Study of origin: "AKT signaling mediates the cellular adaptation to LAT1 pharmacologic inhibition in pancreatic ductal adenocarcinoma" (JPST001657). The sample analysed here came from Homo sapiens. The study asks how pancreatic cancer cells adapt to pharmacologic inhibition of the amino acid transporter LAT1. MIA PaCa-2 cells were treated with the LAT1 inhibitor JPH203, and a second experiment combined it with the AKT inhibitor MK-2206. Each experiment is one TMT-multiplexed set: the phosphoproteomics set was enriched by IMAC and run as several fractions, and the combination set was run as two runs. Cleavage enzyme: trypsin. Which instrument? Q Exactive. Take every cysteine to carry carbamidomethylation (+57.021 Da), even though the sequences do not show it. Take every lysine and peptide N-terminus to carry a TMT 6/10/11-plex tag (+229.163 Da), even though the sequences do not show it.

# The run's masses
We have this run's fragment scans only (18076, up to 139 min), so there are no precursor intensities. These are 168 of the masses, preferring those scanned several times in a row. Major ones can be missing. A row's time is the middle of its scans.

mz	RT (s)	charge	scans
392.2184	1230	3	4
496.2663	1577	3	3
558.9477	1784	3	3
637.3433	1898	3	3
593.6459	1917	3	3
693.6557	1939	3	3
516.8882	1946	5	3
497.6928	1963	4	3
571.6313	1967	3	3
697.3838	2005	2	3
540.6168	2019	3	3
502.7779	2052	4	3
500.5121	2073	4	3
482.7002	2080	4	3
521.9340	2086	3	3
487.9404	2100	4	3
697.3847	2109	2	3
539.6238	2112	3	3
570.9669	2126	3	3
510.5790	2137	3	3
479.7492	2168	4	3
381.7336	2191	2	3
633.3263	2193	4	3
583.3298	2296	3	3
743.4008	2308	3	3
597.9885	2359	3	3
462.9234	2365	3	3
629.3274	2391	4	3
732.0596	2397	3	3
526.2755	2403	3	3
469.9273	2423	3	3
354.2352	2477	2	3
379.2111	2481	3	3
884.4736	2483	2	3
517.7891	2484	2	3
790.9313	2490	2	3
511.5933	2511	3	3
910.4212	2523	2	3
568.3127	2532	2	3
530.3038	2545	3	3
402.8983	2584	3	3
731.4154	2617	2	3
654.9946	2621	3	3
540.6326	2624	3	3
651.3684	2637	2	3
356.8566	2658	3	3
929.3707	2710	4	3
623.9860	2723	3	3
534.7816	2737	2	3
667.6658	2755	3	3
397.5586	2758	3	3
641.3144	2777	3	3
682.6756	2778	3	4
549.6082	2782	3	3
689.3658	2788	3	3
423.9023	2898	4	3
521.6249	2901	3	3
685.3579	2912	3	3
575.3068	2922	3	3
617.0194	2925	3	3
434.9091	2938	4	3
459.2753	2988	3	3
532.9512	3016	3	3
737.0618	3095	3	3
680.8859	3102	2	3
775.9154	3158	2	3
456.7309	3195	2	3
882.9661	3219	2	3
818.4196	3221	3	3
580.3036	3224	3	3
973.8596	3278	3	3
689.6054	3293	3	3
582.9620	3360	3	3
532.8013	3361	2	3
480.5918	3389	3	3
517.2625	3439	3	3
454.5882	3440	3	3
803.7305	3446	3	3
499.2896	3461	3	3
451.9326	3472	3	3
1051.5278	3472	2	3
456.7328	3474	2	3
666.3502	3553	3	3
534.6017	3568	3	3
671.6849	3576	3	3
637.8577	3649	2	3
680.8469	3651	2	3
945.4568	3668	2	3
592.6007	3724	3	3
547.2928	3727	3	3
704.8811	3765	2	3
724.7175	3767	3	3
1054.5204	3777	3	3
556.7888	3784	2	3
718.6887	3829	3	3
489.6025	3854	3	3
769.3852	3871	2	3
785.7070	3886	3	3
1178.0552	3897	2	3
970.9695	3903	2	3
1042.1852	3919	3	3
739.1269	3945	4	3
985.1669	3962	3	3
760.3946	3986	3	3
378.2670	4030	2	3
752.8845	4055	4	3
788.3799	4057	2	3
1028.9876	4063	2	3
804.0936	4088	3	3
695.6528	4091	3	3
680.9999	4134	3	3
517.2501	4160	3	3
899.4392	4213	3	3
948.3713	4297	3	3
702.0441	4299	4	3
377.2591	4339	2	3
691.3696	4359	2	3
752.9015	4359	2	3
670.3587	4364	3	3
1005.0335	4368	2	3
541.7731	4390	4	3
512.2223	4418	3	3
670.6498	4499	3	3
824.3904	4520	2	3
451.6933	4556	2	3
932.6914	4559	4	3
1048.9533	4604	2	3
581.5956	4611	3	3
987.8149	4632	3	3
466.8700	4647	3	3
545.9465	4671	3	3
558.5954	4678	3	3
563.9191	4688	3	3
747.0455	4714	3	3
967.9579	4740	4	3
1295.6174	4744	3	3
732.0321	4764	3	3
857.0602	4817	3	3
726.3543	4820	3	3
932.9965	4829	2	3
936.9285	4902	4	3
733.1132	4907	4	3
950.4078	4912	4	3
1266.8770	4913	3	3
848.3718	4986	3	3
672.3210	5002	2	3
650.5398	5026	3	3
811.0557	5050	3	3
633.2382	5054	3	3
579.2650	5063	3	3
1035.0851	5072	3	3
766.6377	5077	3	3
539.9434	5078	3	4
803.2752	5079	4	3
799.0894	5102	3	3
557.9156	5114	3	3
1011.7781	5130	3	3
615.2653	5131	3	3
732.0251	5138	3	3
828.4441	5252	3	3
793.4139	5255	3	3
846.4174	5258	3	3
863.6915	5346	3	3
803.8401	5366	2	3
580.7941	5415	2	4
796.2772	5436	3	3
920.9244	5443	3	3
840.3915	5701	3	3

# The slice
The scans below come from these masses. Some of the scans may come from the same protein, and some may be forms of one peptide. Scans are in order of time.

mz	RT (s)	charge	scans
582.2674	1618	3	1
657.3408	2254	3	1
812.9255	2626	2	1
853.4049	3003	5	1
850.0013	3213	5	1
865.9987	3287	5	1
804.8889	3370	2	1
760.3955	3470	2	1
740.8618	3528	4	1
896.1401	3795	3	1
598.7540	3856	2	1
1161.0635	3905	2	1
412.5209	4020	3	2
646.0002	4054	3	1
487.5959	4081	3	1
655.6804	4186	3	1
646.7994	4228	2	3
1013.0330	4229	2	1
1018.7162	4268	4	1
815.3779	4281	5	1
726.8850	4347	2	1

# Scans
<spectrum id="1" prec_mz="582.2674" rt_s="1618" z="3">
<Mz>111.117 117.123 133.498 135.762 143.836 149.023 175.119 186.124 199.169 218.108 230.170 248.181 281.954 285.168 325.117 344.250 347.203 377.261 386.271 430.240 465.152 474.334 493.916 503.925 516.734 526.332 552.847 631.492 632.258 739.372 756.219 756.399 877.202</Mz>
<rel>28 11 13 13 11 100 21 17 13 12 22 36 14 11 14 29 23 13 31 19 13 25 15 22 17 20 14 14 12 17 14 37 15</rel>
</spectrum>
Peak labels: none
Call: unassigned

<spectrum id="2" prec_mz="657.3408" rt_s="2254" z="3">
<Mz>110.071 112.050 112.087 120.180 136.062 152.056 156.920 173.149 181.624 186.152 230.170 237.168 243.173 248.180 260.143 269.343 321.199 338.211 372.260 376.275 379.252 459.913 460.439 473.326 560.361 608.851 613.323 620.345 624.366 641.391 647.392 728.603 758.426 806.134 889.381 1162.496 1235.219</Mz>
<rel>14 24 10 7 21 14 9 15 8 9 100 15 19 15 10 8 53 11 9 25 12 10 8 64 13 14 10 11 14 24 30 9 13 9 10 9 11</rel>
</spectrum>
Peak labels: 376.275 [y1+] | 473.326 [y2+] | 237.168 [y2++] | 560.361 [y3+] | 647.392 [y4+] | 243.173 [b2++] | 758.426 [y5-NH3+] | 641.391 [b4-H3PO4+] | 321.199 [b4-H3PO4++] | 613.323 [b10-H3PO4++] | 112.087 [immonium R-NH3] | 230.170 [cleaved tag]
Call: VRSS(+79.97)PSGNTQSSPK
How sure: favoured, 80%
Lower-ranked matches: VRS(+79.97)SPSGNTQSSPK (outside chance, 5%)

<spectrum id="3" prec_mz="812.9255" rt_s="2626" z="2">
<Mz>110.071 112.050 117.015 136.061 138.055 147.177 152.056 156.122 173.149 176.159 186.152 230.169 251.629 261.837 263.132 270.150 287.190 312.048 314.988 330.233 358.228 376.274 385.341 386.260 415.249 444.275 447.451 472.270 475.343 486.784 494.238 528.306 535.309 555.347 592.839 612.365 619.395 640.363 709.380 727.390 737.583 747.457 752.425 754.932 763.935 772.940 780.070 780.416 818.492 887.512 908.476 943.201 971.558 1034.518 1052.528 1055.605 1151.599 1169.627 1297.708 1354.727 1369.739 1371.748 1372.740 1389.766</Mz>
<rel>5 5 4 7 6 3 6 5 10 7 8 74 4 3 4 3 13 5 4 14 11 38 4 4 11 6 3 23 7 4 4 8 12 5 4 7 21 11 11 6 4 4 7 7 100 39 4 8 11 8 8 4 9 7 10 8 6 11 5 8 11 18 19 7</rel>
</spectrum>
Peak labels: 376.274 [y1+] | 475.343 [y2+] | 619.395 [y4+] | 747.457 [y5+] | 818.492 [y6+] | 287.190 [b1+] | 358.228 [b2+] | 415.249 [b3+] | 472.270 [b4+] | 640.363 [b6+] | 887.512 [y7-H3PO4+] | 1055.605 [y9-H3PO4+] | 528.306 [y9-H3PO4++] | 709.380 [b7-H3PO4+] | 780.416 [b8-H3PO4+] | 908.476 [b9-H3PO4+] | 1052.528 [b11-H3PO4+] | 1151.599 [b12-H3PO4+] | 330.233 [a2+] | 444.275 [a4+] | 612.365 [a6+] | 763.935 [precursor-H3PO4++] | 230.169 [cleaved tag]
Call: GAGGPAS(+79.97)AQGSVK
How sure: secure, 99%

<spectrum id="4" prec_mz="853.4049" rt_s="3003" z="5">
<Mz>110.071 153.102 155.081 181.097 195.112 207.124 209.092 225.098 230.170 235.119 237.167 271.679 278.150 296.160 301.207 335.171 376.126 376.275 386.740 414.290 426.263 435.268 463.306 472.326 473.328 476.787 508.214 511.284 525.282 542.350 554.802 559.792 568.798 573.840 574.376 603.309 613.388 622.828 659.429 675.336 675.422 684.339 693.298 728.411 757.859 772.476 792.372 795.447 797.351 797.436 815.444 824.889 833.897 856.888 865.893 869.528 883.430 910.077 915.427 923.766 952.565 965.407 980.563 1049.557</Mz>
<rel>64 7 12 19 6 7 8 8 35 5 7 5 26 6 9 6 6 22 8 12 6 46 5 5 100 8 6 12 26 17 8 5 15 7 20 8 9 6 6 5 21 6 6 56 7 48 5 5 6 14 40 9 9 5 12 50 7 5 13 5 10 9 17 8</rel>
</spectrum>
Peak labels: 376.275 [y1+] | 473.328 [y2+] | 237.167 [y2++] | 574.376 [y3+] | 675.422 [y4+] | 772.476 [y5+] | 386.740 [y5++] | 869.528 [y6+] | 435.268 [y6++] | 622.828 [y9++] | 301.207 [b1+] | 414.290 [b2+] | 542.350 [b3+] | 613.388 [b4+] | 728.411 [b5+] | 815.444 [b6+] | 1049.557 [b8+] | 525.282 [b8++] | 568.798 [b9++] | 684.339 [b12++] | 757.859 [b13++] | 865.893 [b15++] | 915.427 [b16++] | 426.263 [y6-H2O++] | 952.565 [y7-H3PO4+] | 476.787 [y7-H3PO4++] | 573.840 [y9-H3PO4++] | 797.436 [b6-H2O+] | 559.792 [b9-H2O++] | 603.309 [b10-H2O++] | 675.336 [b12-H2O++] | 792.372 [b14-H2O++] | 856.888 [b15-H2O++] | 155.081 [int. PG] | 195.112 [int. PP] | 207.124 [int. PH-CO] | 225.098 [int. HS] | 235.119 [int. PH] | 278.150 [int. PPT-H2O] | 296.160 [int. PPT] | 376.126 [int. PPT(+79.97)] | 508.214 [int. PGEHS] | 110.071 [immonium H] | 230.170 [cleaved tag]
Call: ALQADSPHSSSGM(+15.99)SEVHSPGEHSGQSQGPPT(+79.97)PPTTPK with an M+1 precursor
How sure: probable, 85%
Lower-ranked matches: another sequence or form (outside chance, 15%)

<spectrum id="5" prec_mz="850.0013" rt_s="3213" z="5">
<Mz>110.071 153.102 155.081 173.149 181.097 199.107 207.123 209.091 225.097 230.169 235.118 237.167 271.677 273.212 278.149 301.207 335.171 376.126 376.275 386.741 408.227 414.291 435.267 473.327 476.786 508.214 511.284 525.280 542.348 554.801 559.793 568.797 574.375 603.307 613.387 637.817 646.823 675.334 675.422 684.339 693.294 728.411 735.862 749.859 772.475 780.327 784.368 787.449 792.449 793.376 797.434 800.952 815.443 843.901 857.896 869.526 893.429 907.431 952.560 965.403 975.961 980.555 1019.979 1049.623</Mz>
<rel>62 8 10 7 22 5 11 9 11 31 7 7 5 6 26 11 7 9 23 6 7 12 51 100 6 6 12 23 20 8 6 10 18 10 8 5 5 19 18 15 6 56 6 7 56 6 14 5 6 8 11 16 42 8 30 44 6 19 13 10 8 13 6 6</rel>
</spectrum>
Peak labels: 376.275 [y1+] | 473.327 [y2+] | 237.167 [y2++] | 574.375 [y3+] | 675.422 [y4+] | 772.475 [y5+] | 386.741 [y5++] | 869.526 [y6+] | 435.267 [y6++] | 301.207 [b1+] | 414.291 [b2+] | 542.348 [b3+] | 613.387 [b4+] | 728.411 [b5+] | 815.443 [b6+] | 525.280 [b8++] | 568.797 [b9++] | 684.339 [b12++] | 749.859 [b13++] | 793.376 [b14++] | 857.896 [b15++] | 907.431 [b16++] | 975.961 [b17++] | 952.560 [y7-H3PO4+] | 476.786 [y7-H3PO4++] | 1049.623 [y8-H3PO4+] | 797.434 [b6-H2O+] | 559.793 [b9-H2O++] | 603.307 [b10-H2O++] | 646.823 [b11-H2O++] | 675.334 [b12-H2O++] | 784.368 [b14-H2O++] | 273.212 [a1+] | 787.449 [a6+] | 155.081 [int. PG] | 181.097 [int. PT-H2O] | 199.107 [int. PT] | 207.123 [int. PH-CO] | 225.097 [int. HS] | 235.118 [int. PH] | 376.126 [int. PPT(+79.97)] | 508.214 [int. PGEHS] | 110.071 [immonium H] | 230.169 [cleaved tag]
Call: ALQADSPHSSSGMSEVHSPGEHSGQSQGPPT(+79.97)PPTTPK
How sure: probable, 90%

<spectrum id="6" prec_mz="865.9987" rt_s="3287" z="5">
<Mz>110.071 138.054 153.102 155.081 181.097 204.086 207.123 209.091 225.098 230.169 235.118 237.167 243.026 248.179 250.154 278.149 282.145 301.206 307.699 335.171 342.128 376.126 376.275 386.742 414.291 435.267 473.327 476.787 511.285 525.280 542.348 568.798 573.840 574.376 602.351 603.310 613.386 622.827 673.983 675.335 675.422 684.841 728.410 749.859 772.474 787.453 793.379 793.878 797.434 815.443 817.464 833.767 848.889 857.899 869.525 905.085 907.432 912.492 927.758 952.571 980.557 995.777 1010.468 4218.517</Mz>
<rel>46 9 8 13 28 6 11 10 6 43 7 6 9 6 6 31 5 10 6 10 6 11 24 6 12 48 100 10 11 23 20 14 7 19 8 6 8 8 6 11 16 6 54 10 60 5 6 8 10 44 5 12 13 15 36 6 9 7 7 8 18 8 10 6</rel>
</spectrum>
Relative to scan 5, the neutral mass is about 79.99 Da heavier. Shared peaks include that scan's y2+, y2++, y3+, y4+, y5+, y5++, y6+ and y6++.
Peak labels: 376.275 [y1+] | 473.327 [y2+] | 237.167 [y2++] | 574.376 [y3+] | 675.422 [y4+] | 772.474 [y5+] | 386.742 [y5++] | 869.525 [y6+] | 435.267 [y6++] | 622.827 [y9++] | 301.206 [b1+] | 414.291 [b2+] | 542.348 [b3+] | 613.386 [b4+] | 728.410 [b5+] | 815.443 [b6+] | 912.492 [b7+] | 525.280 [b8++] | 568.798 [b9++] | 749.859 [b13++] | 793.379 [b14++] | 857.899 [b15++] | 907.432 [b16++] | 952.571 [y7-H3PO4+] | 476.787 [y7-H3PO4++] | 573.840 [y9-H3PO4++] | 602.351 [y10-H3PO4++] | 797.434 [b6-H2O+] | 603.310 [b10-H2O++] | 675.335 [b12-H2O++] | 848.889 [b15-H2O++] | 1010.468 [b18-H3PO4++] | 787.453 [a6+] | 155.081 [int. PG] | 207.123 [int. PH-CO] | 225.098 [int. HS] | 235.118 [int. PH] | 376.126 [int. PPT(+79.97)] | 110.071 [immonium H] | 230.169 [cleaved tag] | 793.878 [b14++ isotope]
Call: ALQADSPHSSSGMSEVHS(+79.97)PGEHSGQSQGPPT(+79.97)PPTTPK
How sure: probable, 90%

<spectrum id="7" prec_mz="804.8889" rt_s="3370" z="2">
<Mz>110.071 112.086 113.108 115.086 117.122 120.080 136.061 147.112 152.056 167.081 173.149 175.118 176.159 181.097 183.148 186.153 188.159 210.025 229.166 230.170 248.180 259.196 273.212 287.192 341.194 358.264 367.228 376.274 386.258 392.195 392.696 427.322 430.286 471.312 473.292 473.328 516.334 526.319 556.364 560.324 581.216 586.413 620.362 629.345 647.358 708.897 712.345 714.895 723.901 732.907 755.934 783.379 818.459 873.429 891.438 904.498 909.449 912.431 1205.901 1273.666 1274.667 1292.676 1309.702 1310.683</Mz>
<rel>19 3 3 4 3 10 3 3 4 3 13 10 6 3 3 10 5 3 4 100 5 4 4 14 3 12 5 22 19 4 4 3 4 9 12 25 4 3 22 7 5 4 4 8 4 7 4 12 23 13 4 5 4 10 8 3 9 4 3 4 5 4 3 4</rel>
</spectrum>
Peak labels: 376.274 [y1+] | 473.328 [y2+] | 620.362 [y3+] | 287.192 [b1+] | 386.258 [b2+] | 473.292 [b3+] | 560.324 [b4+] | 556.364 [y3-CH4SO+] | 818.459 [y5-CH4SO+] | 629.345 [b5-H3PO4+] | 891.438 [b7-H3PO4+] | 259.196 [a1+] | 358.264 [a2+] | 120.080 [immonium F] | 230.170 [cleaved tag]
Call: GVSSS(+79.97)FDM(+15.99)PK
How sure: probable, 95%

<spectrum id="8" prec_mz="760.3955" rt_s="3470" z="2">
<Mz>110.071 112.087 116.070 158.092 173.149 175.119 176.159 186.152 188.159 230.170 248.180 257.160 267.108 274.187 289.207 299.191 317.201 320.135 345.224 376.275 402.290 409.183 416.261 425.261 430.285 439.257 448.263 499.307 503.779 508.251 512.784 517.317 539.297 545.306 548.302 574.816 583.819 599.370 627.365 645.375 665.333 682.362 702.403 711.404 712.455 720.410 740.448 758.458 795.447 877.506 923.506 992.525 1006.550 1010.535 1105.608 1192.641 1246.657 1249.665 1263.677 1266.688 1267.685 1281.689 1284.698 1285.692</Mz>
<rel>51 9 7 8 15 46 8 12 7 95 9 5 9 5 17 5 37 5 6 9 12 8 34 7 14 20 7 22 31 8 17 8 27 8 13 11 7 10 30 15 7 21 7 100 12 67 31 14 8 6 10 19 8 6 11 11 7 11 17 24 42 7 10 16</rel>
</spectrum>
Peak labels: 175.119 [y1+] | 274.187 [y2+] | 345.224 [y3+] | 416.261 [y4+] | 545.306 [y5+] | 682.362 [y6+] | 795.447 [y7+] | 923.506 [y8+] | 317.201 [b1+] | 430.285 [b2+] | 158.092 [y1-NH3+] | 257.160 [y2-NH3+] | 665.333 [y6-NH3+] | 992.525 [y9-H3PO4+] | 1105.608 [y10-H3PO4+] | 499.307 [b3-H3PO4+] | 627.365 [b4-H3PO4+] | 740.448 [b5-H3PO4+] | 877.506 [b6-H3PO4+] | 439.257 [b6-H3PO4++] | 1006.550 [b7-H3PO4+] | 503.779 [b7-H3PO4++] | 539.297 [b8-H3PO4++] | 574.816 [b9-H3PO4++] | 289.207 [a1+] | 402.290 [a2+] | 711.404 [precursor-H3PO4++] | 267.108 [int. HE] | 409.183 [int. HEAA] | 508.251 [int. QIHE] | 110.071 [immonium H] | 112.087 [immonium R-NH3] | 230.170 [cleaved tag]
Call: SLS(+79.97)QIHEAAVR
How sure: secure, 99%

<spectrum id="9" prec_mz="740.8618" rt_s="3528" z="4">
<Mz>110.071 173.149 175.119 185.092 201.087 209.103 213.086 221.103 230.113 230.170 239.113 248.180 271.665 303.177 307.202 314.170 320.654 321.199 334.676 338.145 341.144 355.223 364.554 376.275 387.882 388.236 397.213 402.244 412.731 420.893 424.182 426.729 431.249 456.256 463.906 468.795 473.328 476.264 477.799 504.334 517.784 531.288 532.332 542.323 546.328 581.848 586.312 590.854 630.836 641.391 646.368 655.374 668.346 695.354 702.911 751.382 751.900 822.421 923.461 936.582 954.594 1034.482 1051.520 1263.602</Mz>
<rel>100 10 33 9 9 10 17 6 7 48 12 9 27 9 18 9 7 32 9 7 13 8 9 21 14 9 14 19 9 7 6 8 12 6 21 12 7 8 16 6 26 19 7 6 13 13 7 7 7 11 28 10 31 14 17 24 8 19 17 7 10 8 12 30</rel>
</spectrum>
Peak labels: 175.119 [y1+] | 303.177 [y2+] | 402.244 [y3+] | 531.288 [y4+] | 668.346 [y5+] | 334.676 [y5++] | 320.654 [b3++] | 426.729 [b5++] | 476.264 [b6++] | 397.213 [b8+++] | 630.836 [b9++] | 420.893 [b9+++] | 695.354 [b10++] | 463.906 [b10+++] | 751.900 [b11++] | 923.461 [b14++] | 751.382 [y6-CH4SO+] | 822.421 [y7-CH4SO+] | 1051.520 [y9-CH4SO+] | 1263.602 [y11-CH4SO+] | 542.323 [b3-H3PO4+] | 271.665 [b3-H3PO4++] | 641.391 [b4-H3PO4+] | 321.199 [b4-H3PO4++] | 954.594 [b7-H3PO4+] | 477.799 [b7-H3PO4++] | 517.784 [b7-H2O++] | 546.328 [b8-H3PO4++] | 586.312 [b8-H2O++] | 581.848 [b9-H3PO4++] | 646.368 [b10-H3PO4++] | 702.911 [b11-H3PO4++] | 185.092 [int. PD-CO] | 201.087 [int. AE] | 209.103 [int. HA] | 213.086 [int. PD] | 221.103 [int. TH-H2O] | 230.113 [int. QT] | 239.113 [int. TH] | 314.170 [int. AEL] | 338.145 [int. HAE] | 341.144 [int. PDQ] | 110.071 [immonium H] | 230.170 [cleaved tag]
Call: RSS(+79.97)VLVTHAELMPDQTAM(+15.99)HEVQR
How sure: favoured, 70%
Lower-ranked matches: RS(+79.97)SVLVTHAELMPDQTAM(+15.99)HEVQR (outside chance, 25%)

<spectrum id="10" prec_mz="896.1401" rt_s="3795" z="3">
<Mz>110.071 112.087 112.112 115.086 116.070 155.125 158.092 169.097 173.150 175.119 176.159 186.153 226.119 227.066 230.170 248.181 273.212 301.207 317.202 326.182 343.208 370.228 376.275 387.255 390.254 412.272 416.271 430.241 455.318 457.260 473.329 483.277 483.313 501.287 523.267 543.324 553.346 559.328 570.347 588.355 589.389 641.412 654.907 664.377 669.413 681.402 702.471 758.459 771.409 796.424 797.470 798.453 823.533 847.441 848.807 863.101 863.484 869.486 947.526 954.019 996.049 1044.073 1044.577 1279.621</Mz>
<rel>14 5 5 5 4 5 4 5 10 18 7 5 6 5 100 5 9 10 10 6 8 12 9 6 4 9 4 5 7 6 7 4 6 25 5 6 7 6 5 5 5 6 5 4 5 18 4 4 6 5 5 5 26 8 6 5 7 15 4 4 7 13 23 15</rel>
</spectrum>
Peak labels: 175.119 [y1+] | 343.208 [y3+] | 553.346 [y5+] | 681.402 [y6+] | 796.424 [y7+] | 1279.621 [y11+] | 301.207 [b1+] | 158.092 [y1-NH3+] | 326.182 [y3-NH3+] | 664.377 [y6-NH3+] | 370.228 [b2-H3PO4+] | 483.313 [b3-H3PO4+] | 570.347 [b4-H3PO4+] | 669.413 [b5-H3PO4+] | 797.470 [b7-H3PO4+] | 654.907 [b10-H3PO4++] | 954.019 [b15-H3PO4++] | 273.212 [a1+] | 226.119 [int. AGP] | 112.087 [immonium R-NH3] | 230.170 [cleaved tag]
Call: AS(+79.97)LSVAGPGKPQEEDQPLPAR with an M+1 precursor
How sure: probable, 90%
Lower-ranked matches: ASLS(+79.97)VAGPGKPQEEDQPLPAR with an M+1 precursor (outside chance, 5%)

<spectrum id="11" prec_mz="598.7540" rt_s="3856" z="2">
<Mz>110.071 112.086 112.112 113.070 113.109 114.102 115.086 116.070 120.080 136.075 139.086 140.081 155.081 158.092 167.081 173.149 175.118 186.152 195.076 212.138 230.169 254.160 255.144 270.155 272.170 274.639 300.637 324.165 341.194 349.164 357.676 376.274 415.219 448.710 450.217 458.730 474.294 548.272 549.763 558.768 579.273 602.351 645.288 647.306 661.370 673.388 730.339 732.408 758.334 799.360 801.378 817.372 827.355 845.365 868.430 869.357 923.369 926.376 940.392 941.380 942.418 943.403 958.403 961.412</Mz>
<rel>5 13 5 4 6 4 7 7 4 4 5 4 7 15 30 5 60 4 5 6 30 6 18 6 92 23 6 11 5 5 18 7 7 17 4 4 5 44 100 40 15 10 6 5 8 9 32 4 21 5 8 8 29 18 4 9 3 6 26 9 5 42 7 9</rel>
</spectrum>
Peak labels: 175.118 [y1+] | 272.170 [y2+] | 758.334 [b4+] | 158.092 [y1-NH3+] | 254.160 [y2-H2O+] | 255.144 [y2-NH3+] | 341.194 [y3-H3PO4+] | 827.355 [b5-H3PO4+] | 730.339 [a4+] | 549.763 [precursor-H3PO4++] | 112.086 [immonium R-NH3] | 230.169 [cleaved tag]
Call: LS(+79.97)TM(+15.99)S(+79.97)PR
How sure: uncertain, 60%
Lower-ranked matches: LST(+79.97)M(+15.99)S(+79.97)PR (outside chance, 35%)

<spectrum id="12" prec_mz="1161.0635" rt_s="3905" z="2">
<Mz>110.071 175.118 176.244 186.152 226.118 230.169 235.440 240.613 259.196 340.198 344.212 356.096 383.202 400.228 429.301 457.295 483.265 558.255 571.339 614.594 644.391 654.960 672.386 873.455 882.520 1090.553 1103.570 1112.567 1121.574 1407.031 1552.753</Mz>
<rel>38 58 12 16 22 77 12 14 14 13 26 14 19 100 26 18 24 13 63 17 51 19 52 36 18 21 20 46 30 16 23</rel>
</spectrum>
Peak labels: 175.118 [y1+] | 400.228 [y3+] | 344.212 [b2+] | 457.295 [b3+] | 571.339 [b4+] | 672.386 [b5+] | 882.520 [b7+] | 383.202 [y3-NH3+] | 483.265 [y4-H3PO4+] | 873.455 [y8-H3PO4+] | 259.196 [a1+] | 429.301 [a3+] | 644.391 [a5+] | 226.118 [int. PQ] | 110.071 [immonium H] | 230.169 [cleaved tag]
Call: GGLNTPLHESDFSGVT(+79.97)PQR
How sure: probable, 95%

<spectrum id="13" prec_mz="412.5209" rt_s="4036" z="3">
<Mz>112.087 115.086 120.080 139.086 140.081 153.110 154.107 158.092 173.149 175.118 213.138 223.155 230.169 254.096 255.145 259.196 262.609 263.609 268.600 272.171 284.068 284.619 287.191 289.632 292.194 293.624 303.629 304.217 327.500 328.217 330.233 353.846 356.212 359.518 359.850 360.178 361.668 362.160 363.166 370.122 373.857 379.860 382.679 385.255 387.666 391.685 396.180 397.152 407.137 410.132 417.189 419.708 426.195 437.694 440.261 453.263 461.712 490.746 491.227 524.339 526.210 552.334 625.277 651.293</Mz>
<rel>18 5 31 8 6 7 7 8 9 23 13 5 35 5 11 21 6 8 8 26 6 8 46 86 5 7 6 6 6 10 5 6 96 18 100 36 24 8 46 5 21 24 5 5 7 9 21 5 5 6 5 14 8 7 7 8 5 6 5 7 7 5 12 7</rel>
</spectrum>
Peak labels: none
Call: none found

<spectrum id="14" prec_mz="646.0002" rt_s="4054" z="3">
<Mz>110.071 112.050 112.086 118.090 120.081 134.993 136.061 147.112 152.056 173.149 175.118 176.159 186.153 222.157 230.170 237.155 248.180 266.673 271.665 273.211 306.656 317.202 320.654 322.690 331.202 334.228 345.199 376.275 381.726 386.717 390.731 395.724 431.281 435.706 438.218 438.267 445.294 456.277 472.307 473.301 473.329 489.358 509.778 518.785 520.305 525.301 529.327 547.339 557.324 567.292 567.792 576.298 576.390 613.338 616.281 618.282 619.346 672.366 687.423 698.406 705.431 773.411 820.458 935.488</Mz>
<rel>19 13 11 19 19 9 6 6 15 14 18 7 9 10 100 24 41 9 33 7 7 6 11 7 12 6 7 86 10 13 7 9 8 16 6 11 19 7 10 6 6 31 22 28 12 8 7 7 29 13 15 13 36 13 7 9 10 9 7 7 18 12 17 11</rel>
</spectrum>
Peak labels: 376.275 [y1+] | 489.358 [y2+] | 576.390 [y3+] | 705.431 [y4+] | 820.458 [y5+] | 935.488 [y6+] | 317.202 [b1+] | 473.301 [b2+] | 237.155 [b2++] | 320.654 [b3++] | 616.281 [b8++] | 687.423 [y4-H2O+] | 456.277 [b2-NH3+] | 271.665 [b3-H3PO4++] | 345.199 [b4-H3PO4++] | 395.724 [b5-H3PO4++] | 435.706 [b5-H2O++] | 509.778 [b7-H3PO4++] | 567.292 [b8-H3PO4++] | 613.338 [precursor-H3PO4+++] | 112.086 [immonium R-NH3] | 120.081 [immonium F] | 230.170 [cleaved tag] | 567.792 [b8-H3PO4++ isotope]
Call: SRS(+79.97)FTLDDESLK
How sure: secure, 99%

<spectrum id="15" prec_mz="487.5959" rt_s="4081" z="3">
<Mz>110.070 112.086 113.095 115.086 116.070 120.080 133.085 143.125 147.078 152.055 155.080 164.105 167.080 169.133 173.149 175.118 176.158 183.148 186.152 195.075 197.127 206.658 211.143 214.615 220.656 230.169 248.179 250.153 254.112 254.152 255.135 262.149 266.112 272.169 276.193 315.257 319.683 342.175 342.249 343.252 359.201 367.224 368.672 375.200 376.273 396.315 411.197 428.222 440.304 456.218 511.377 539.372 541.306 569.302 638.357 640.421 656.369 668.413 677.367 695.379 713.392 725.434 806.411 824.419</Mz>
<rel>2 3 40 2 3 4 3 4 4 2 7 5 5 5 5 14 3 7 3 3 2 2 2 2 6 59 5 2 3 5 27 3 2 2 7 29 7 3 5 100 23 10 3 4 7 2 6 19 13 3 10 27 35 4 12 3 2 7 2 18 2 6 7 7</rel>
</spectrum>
Peak labels: 175.118 [y1+] | 262.149 [y2+] | 359.201 [y3+] | 368.672 [y6++] | 343.252 [b1+] | 440.304 [b2+] | 539.372 [b3+] | 668.413 [b4+] | 725.434 [b5+] | 342.175 [y3-NH3+] | 428.222 [y4-H3PO4+] | 214.615 [y4-H3PO4++] | 541.306 [y5-H3PO4+] | 638.357 [y6-H3PO4+] | 319.683 [y6-H3PO4++] | 695.379 [y7-H3PO4+] | 824.419 [y8-H3PO4+] | 315.257 [a1+] | 511.377 [a3+] | 640.421 [a4+] | 155.080 [int. GP] | 169.133 [int. PV-CO] | 183.148 [int. PL-CO] | 197.127 [int. PV] | 211.143 [int. PL] | 112.086 [immonium R-NH3] | 230.169 [cleaved tag]
Call: IPVEGPLS(+79.97)PSR
How sure: secure, 99%

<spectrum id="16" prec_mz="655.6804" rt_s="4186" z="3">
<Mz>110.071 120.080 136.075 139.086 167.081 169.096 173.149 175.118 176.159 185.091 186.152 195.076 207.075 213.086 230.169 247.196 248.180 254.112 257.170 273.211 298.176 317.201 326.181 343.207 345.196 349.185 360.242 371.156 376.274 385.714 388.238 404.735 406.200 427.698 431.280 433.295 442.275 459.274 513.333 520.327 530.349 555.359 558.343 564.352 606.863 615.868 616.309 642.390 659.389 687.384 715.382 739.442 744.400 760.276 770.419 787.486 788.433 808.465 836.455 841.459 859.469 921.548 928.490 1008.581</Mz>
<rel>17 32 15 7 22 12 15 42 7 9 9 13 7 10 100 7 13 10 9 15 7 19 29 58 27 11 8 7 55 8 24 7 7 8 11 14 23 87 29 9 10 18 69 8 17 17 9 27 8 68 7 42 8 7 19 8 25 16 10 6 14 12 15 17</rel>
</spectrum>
Peak labels: 175.118 [y1+] | 343.207 [y3+] | 442.275 [y4+] | 555.359 [y5+] | 642.390 [y6+] | 739.442 [y7+] | 317.201 [b1+] | 388.238 [b2+] | 459.274 [b3+] | 558.343 [b4+] | 687.384 [b5+] | 788.433 [b6+] | 859.469 [b7+] | 326.181 [y3-NH3+] | 808.465 [y8-H3PO4+] | 404.735 [y8-H3PO4++] | 921.548 [y9-H3PO4+] | 1008.581 [y10-H3PO4+] | 770.419 [b6-H2O+] | 841.459 [b7-H2O+] | 928.490 [b8-H2O+] | 360.242 [a2+] | 431.280 [a3+] | 530.349 [a4+] | 659.389 [a5+] | 167.081 [int. PS-H2O] | 169.096 [int. PA] | 185.091 [int. PS] | 298.176 [int. PSL] | 230.169 [cleaved tag]
Call: SAAVETASLS(+79.97)PSLVPAR
How sure: secure, 99%

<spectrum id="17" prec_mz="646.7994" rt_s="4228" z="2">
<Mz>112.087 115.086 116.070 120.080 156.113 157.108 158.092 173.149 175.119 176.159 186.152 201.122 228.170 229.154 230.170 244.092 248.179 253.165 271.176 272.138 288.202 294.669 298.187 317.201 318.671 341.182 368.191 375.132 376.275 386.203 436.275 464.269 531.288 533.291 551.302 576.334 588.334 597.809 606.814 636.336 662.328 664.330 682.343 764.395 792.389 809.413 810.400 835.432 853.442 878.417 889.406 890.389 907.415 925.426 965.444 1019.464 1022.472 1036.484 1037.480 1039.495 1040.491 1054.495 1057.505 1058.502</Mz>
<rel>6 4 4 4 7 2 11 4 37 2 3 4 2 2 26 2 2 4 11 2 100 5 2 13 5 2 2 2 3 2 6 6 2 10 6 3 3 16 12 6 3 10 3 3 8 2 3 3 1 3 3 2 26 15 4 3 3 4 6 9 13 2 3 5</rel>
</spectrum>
Peak labels: 175.119 [y1+] | 288.202 [y2+] | 531.288 [y4+] | 662.328 [y5+] | 317.201 [b1+] | 464.269 [b2+] | 157.108 [y1-H2O+] | 158.092 [y1-NH3+] | 271.176 [y2-NH3+] | 386.203 [y3-NH3+] | 878.417 [y7-H3PO4+] | 533.291 [b3-H3PO4+] | 664.330 [b4-H3PO4+] | 792.389 [b5-H3PO4+] | 907.415 [b6-H3PO4+] | 436.275 [a2+] | 597.809 [precursor-H3PO4++] | 244.092 [int. QD] | 375.132 [int. MQD] | 112.087 [immonium R-NH3] | 120.080 [immonium F] | 230.170 [cleaved tag]
Call: SFS(+79.97)MQDLR
How sure: secure, 99%

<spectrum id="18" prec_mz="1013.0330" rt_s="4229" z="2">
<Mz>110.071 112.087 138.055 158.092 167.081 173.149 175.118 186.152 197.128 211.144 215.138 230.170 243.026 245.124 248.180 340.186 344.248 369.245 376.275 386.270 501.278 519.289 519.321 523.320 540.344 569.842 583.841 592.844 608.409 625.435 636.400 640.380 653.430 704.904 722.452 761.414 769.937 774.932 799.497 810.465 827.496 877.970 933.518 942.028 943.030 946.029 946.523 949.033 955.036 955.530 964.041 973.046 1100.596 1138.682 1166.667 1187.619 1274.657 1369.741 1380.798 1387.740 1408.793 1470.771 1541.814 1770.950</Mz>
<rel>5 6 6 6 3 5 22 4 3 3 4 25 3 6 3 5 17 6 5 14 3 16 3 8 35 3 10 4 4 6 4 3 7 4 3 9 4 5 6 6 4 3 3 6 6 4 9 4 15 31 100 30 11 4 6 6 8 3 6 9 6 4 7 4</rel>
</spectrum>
Peak labels: 175.118 [y1+] | 519.289 [y5+] | 761.414 [y7+] | 1100.596 [y10+] | 1187.619 [y11+] | 1274.657 [y12+] | 1387.740 [y13+] | 386.270 [b1+] | 158.092 [y1-NH3+] | 245.124 [y2-NH3+] | 501.278 [y5-H2O+] | 1369.741 [y13-H2O+] | 1470.771 [y14-H3PO4+] | 1541.814 [y15-H3PO4+] | 540.344 [b3-H3PO4+] | 653.430 [b4-H3PO4+] | 827.496 [b6-H3PO4+] | 519.321 [b8-H3PO4++] | 1166.667 [b9-H3PO4+] | 583.841 [b9-H3PO4++] | 640.380 [b10-H3PO4++] | 1408.793 [b11-H3PO4+] | 704.904 [b11-H3PO4++] | 964.041 [precursor-H3PO4++] | 211.144 [int. PL] | 340.186 [int. PLE] | 112.087 [immonium R-NH3] | 230.170 [cleaved tag]
Call: RAT(+79.97)ISSPLELEGTVSR
How sure: secure, 99%

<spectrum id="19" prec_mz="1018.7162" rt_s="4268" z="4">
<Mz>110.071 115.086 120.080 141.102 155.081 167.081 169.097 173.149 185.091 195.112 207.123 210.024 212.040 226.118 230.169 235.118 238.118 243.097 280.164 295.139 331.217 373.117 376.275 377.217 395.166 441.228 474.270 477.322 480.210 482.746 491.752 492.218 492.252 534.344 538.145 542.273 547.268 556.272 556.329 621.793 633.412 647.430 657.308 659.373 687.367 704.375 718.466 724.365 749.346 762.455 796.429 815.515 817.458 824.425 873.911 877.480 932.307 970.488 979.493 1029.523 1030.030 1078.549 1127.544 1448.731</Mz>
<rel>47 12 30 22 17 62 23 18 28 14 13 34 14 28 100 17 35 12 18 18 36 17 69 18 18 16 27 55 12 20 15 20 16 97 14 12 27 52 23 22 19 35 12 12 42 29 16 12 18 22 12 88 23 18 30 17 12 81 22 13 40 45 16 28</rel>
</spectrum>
Peak labels: 376.275 [y1+] | 477.322 [y2+] | 633.412 [y4+] | 762.455 [y5+] | 877.480 [y6+] | 724.365 [y11++] | 331.217 [b1+] | 556.329 [b3+] | 687.367 [b4+] | 824.425 [b5+] | 441.228 [b6++] | 491.752 [b7++] | 556.272 [b8++] | 621.793 [b9++] | 657.308 [b10++] | 1029.523 [y17-H3PO4++] | 482.746 [b7-H2O++] | 547.268 [b8-H2O++] | 659.373 [a4+] | 796.429 [a5+] | 373.117 [int. PCD] | 110.071 [immonium H] | 230.169 [cleaved tag] | 492.252 [b7++ isotope]
Call: TPQMHGTEMANS(+79.97)PQPPPLS(+79.97)PHPCDVVDEGVTK
How sure: secure, 98%

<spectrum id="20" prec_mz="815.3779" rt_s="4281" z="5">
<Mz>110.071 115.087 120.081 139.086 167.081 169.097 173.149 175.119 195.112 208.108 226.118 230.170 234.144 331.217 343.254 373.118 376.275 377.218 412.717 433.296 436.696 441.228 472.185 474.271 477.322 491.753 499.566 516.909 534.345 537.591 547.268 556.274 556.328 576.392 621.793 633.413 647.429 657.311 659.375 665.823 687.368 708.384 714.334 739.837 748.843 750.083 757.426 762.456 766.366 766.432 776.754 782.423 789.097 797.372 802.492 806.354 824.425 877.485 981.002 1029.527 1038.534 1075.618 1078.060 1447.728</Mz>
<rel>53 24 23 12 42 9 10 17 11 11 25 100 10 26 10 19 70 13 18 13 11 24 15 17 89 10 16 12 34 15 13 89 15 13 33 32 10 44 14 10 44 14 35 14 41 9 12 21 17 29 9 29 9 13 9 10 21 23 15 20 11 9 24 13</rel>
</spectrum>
Peak labels: 376.275 [y1+] | 477.322 [y2+] | 576.392 [y3+] | 633.413 [y4+] | 762.456 [y5+] | 877.485 [y6+] | 1075.618 [y8+] | 1447.728 [y11+] | 331.217 [b1+] | 556.328 [b3+] | 687.368 [b4+] | 824.425 [b5+] | 412.717 [b5++] | 441.228 [b6++] | 491.753 [b7++] | 556.274 [b8++] | 621.793 [b9++] | 657.311 [b10++] | 714.334 [b11++] | 981.002 [y16-H3PO4++] | 1029.527 [y17-H3PO4++] | 1078.060 [y18-H3PO4++] | 547.268 [b8-H2O++] | 748.843 [b12-H3PO4++] | 797.372 [b13-H3PO4++] | 659.375 [a4+] | 195.112 [int. PP] | 226.118 [int. PQ] | 373.118 [int. PCD] | 472.185 [int. PCDV] | 110.071 [immonium H] | 230.170 [cleaved tag]
Call: TPQMHGTEMANS(+79.97)PQPPPLS(+79.97)PHPCDVVDEGVTK with an M+1 precursor
How sure: probable, 95%

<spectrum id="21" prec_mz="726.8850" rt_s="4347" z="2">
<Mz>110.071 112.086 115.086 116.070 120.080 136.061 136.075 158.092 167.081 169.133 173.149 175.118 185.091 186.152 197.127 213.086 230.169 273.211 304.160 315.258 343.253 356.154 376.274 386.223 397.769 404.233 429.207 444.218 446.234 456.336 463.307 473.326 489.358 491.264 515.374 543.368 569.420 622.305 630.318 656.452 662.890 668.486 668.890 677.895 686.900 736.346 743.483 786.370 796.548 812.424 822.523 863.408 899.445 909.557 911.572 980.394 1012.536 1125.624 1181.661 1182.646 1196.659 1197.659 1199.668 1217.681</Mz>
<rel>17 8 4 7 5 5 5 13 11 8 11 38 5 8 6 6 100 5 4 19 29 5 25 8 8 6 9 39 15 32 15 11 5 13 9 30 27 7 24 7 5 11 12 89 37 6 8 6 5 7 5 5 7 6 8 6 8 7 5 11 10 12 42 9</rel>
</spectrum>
Peak labels: 175.118 [y1+] | 304.160 [y2+] | 343.253 [b1+] | 456.336 [b2+] | 569.420 [b3+] | 668.486 [b4+] | 796.548 [b5+] | 911.572 [b6+] | 158.092 [y1-NH3+] | 444.218 [y4-H3PO4+] | 786.370 [y7-H3PO4+] | 1012.536 [y9-H3PO4+] | 315.258 [a1+] | 677.895 [precursor-H3PO4++] | 112.086 [immonium R-NH3] | 230.169 [cleaved tag]
Call: LLIVQDAS(+79.97)ER
How sure: secure, 99%

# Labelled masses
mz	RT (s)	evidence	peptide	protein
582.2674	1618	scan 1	unknown	-
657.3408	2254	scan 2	VRSS(+79.97)PSGNTQSSPK (site uncertain)	BCL9
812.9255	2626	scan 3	GAGGPAS(+79.97)AQGSVK	MED13
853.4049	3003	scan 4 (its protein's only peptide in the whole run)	ALQADSPHSSSGM(+15.99)SEVHSPGEHSGQSQGPPT(+79.97)PPTTPK with an M+1 precursor	SOX9 (rests on one peptide)
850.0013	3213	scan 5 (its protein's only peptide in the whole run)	ALQADSPHSSSGMSEVHSPGEHSGQSQGPPT(+79.97)PPTTPK	SOX9 (rests on one peptide)
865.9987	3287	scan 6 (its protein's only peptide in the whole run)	ALQADSPHSSSGMSEVHS(+79.97)PGEHSGQSQGPPT(+79.97)PPTTPK	SOX9 (rests on one peptide)
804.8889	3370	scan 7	GVSSS(+79.97)FDM(+15.99)PK	FGD6
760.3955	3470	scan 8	SLS(+79.97)QIHEAAVR	MYOF
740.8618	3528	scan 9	RSS(+79.97)VLVTHAELMPDQTAM(+15.99)HEVQR (site uncertain)	DMXL2
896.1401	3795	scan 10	AS(+79.97)LSVAGPGKPQEEDQPLPAR with an M+1 precursor (site uncertain)	NEK4
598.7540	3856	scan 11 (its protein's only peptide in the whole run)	LS(+79.97)TM(+15.99)S(+79.97)PR (site uncertain)	MORC4 (rests on one peptide)
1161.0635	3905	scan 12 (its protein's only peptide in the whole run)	GGLNTPLHESDFSGVT(+79.97)PQR	CDC5L (rests on one peptide)
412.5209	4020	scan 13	unknown	-
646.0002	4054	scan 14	SRS(+79.97)FTLDDESLK	PROSER2
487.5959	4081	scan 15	IPVEGPLS(+79.97)PSR	BCL9
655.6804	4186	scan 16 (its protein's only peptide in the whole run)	SAAVETASLS(+79.97)PSLVPAR	CLEC16A (rests on one peptide)
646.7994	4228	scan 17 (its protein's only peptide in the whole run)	SFS(+79.97)MQDLR	REEP4 (rests on one peptide)
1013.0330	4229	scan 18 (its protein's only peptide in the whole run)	RAT(+79.97)ISSPLELEGTVSR	BORCS6 (rests on one peptide)
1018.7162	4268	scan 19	TPQMHGTEMANS(+79.97)PQPPPLS(+79.97)PHPCDVVDEGVTK	MED13
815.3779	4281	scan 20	TPQMHGTEMANS(+79.97)PQPPPLS(+79.97)PHPCDVVDEGVTK with an M+1 precursor	MED13
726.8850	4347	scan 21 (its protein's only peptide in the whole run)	LLIVQDAS(+79.97)ER	STARD3NL (rests on one peptide)

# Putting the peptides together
- Scans 2 and 15: 2 peptides of B-cell CLL/lymphoma 9 protein (BCL9, O00512). These scans cover residues 8-21 and 680-690 of its 1426 residues.
- Scans 3, 19 and 20: 2 peptides of Mediator of RNA polymerase II transcription subunit 13 (MED13, Q9UHV7). These scans cover residues 519-550 and 1023-1035 of its 2174 residues.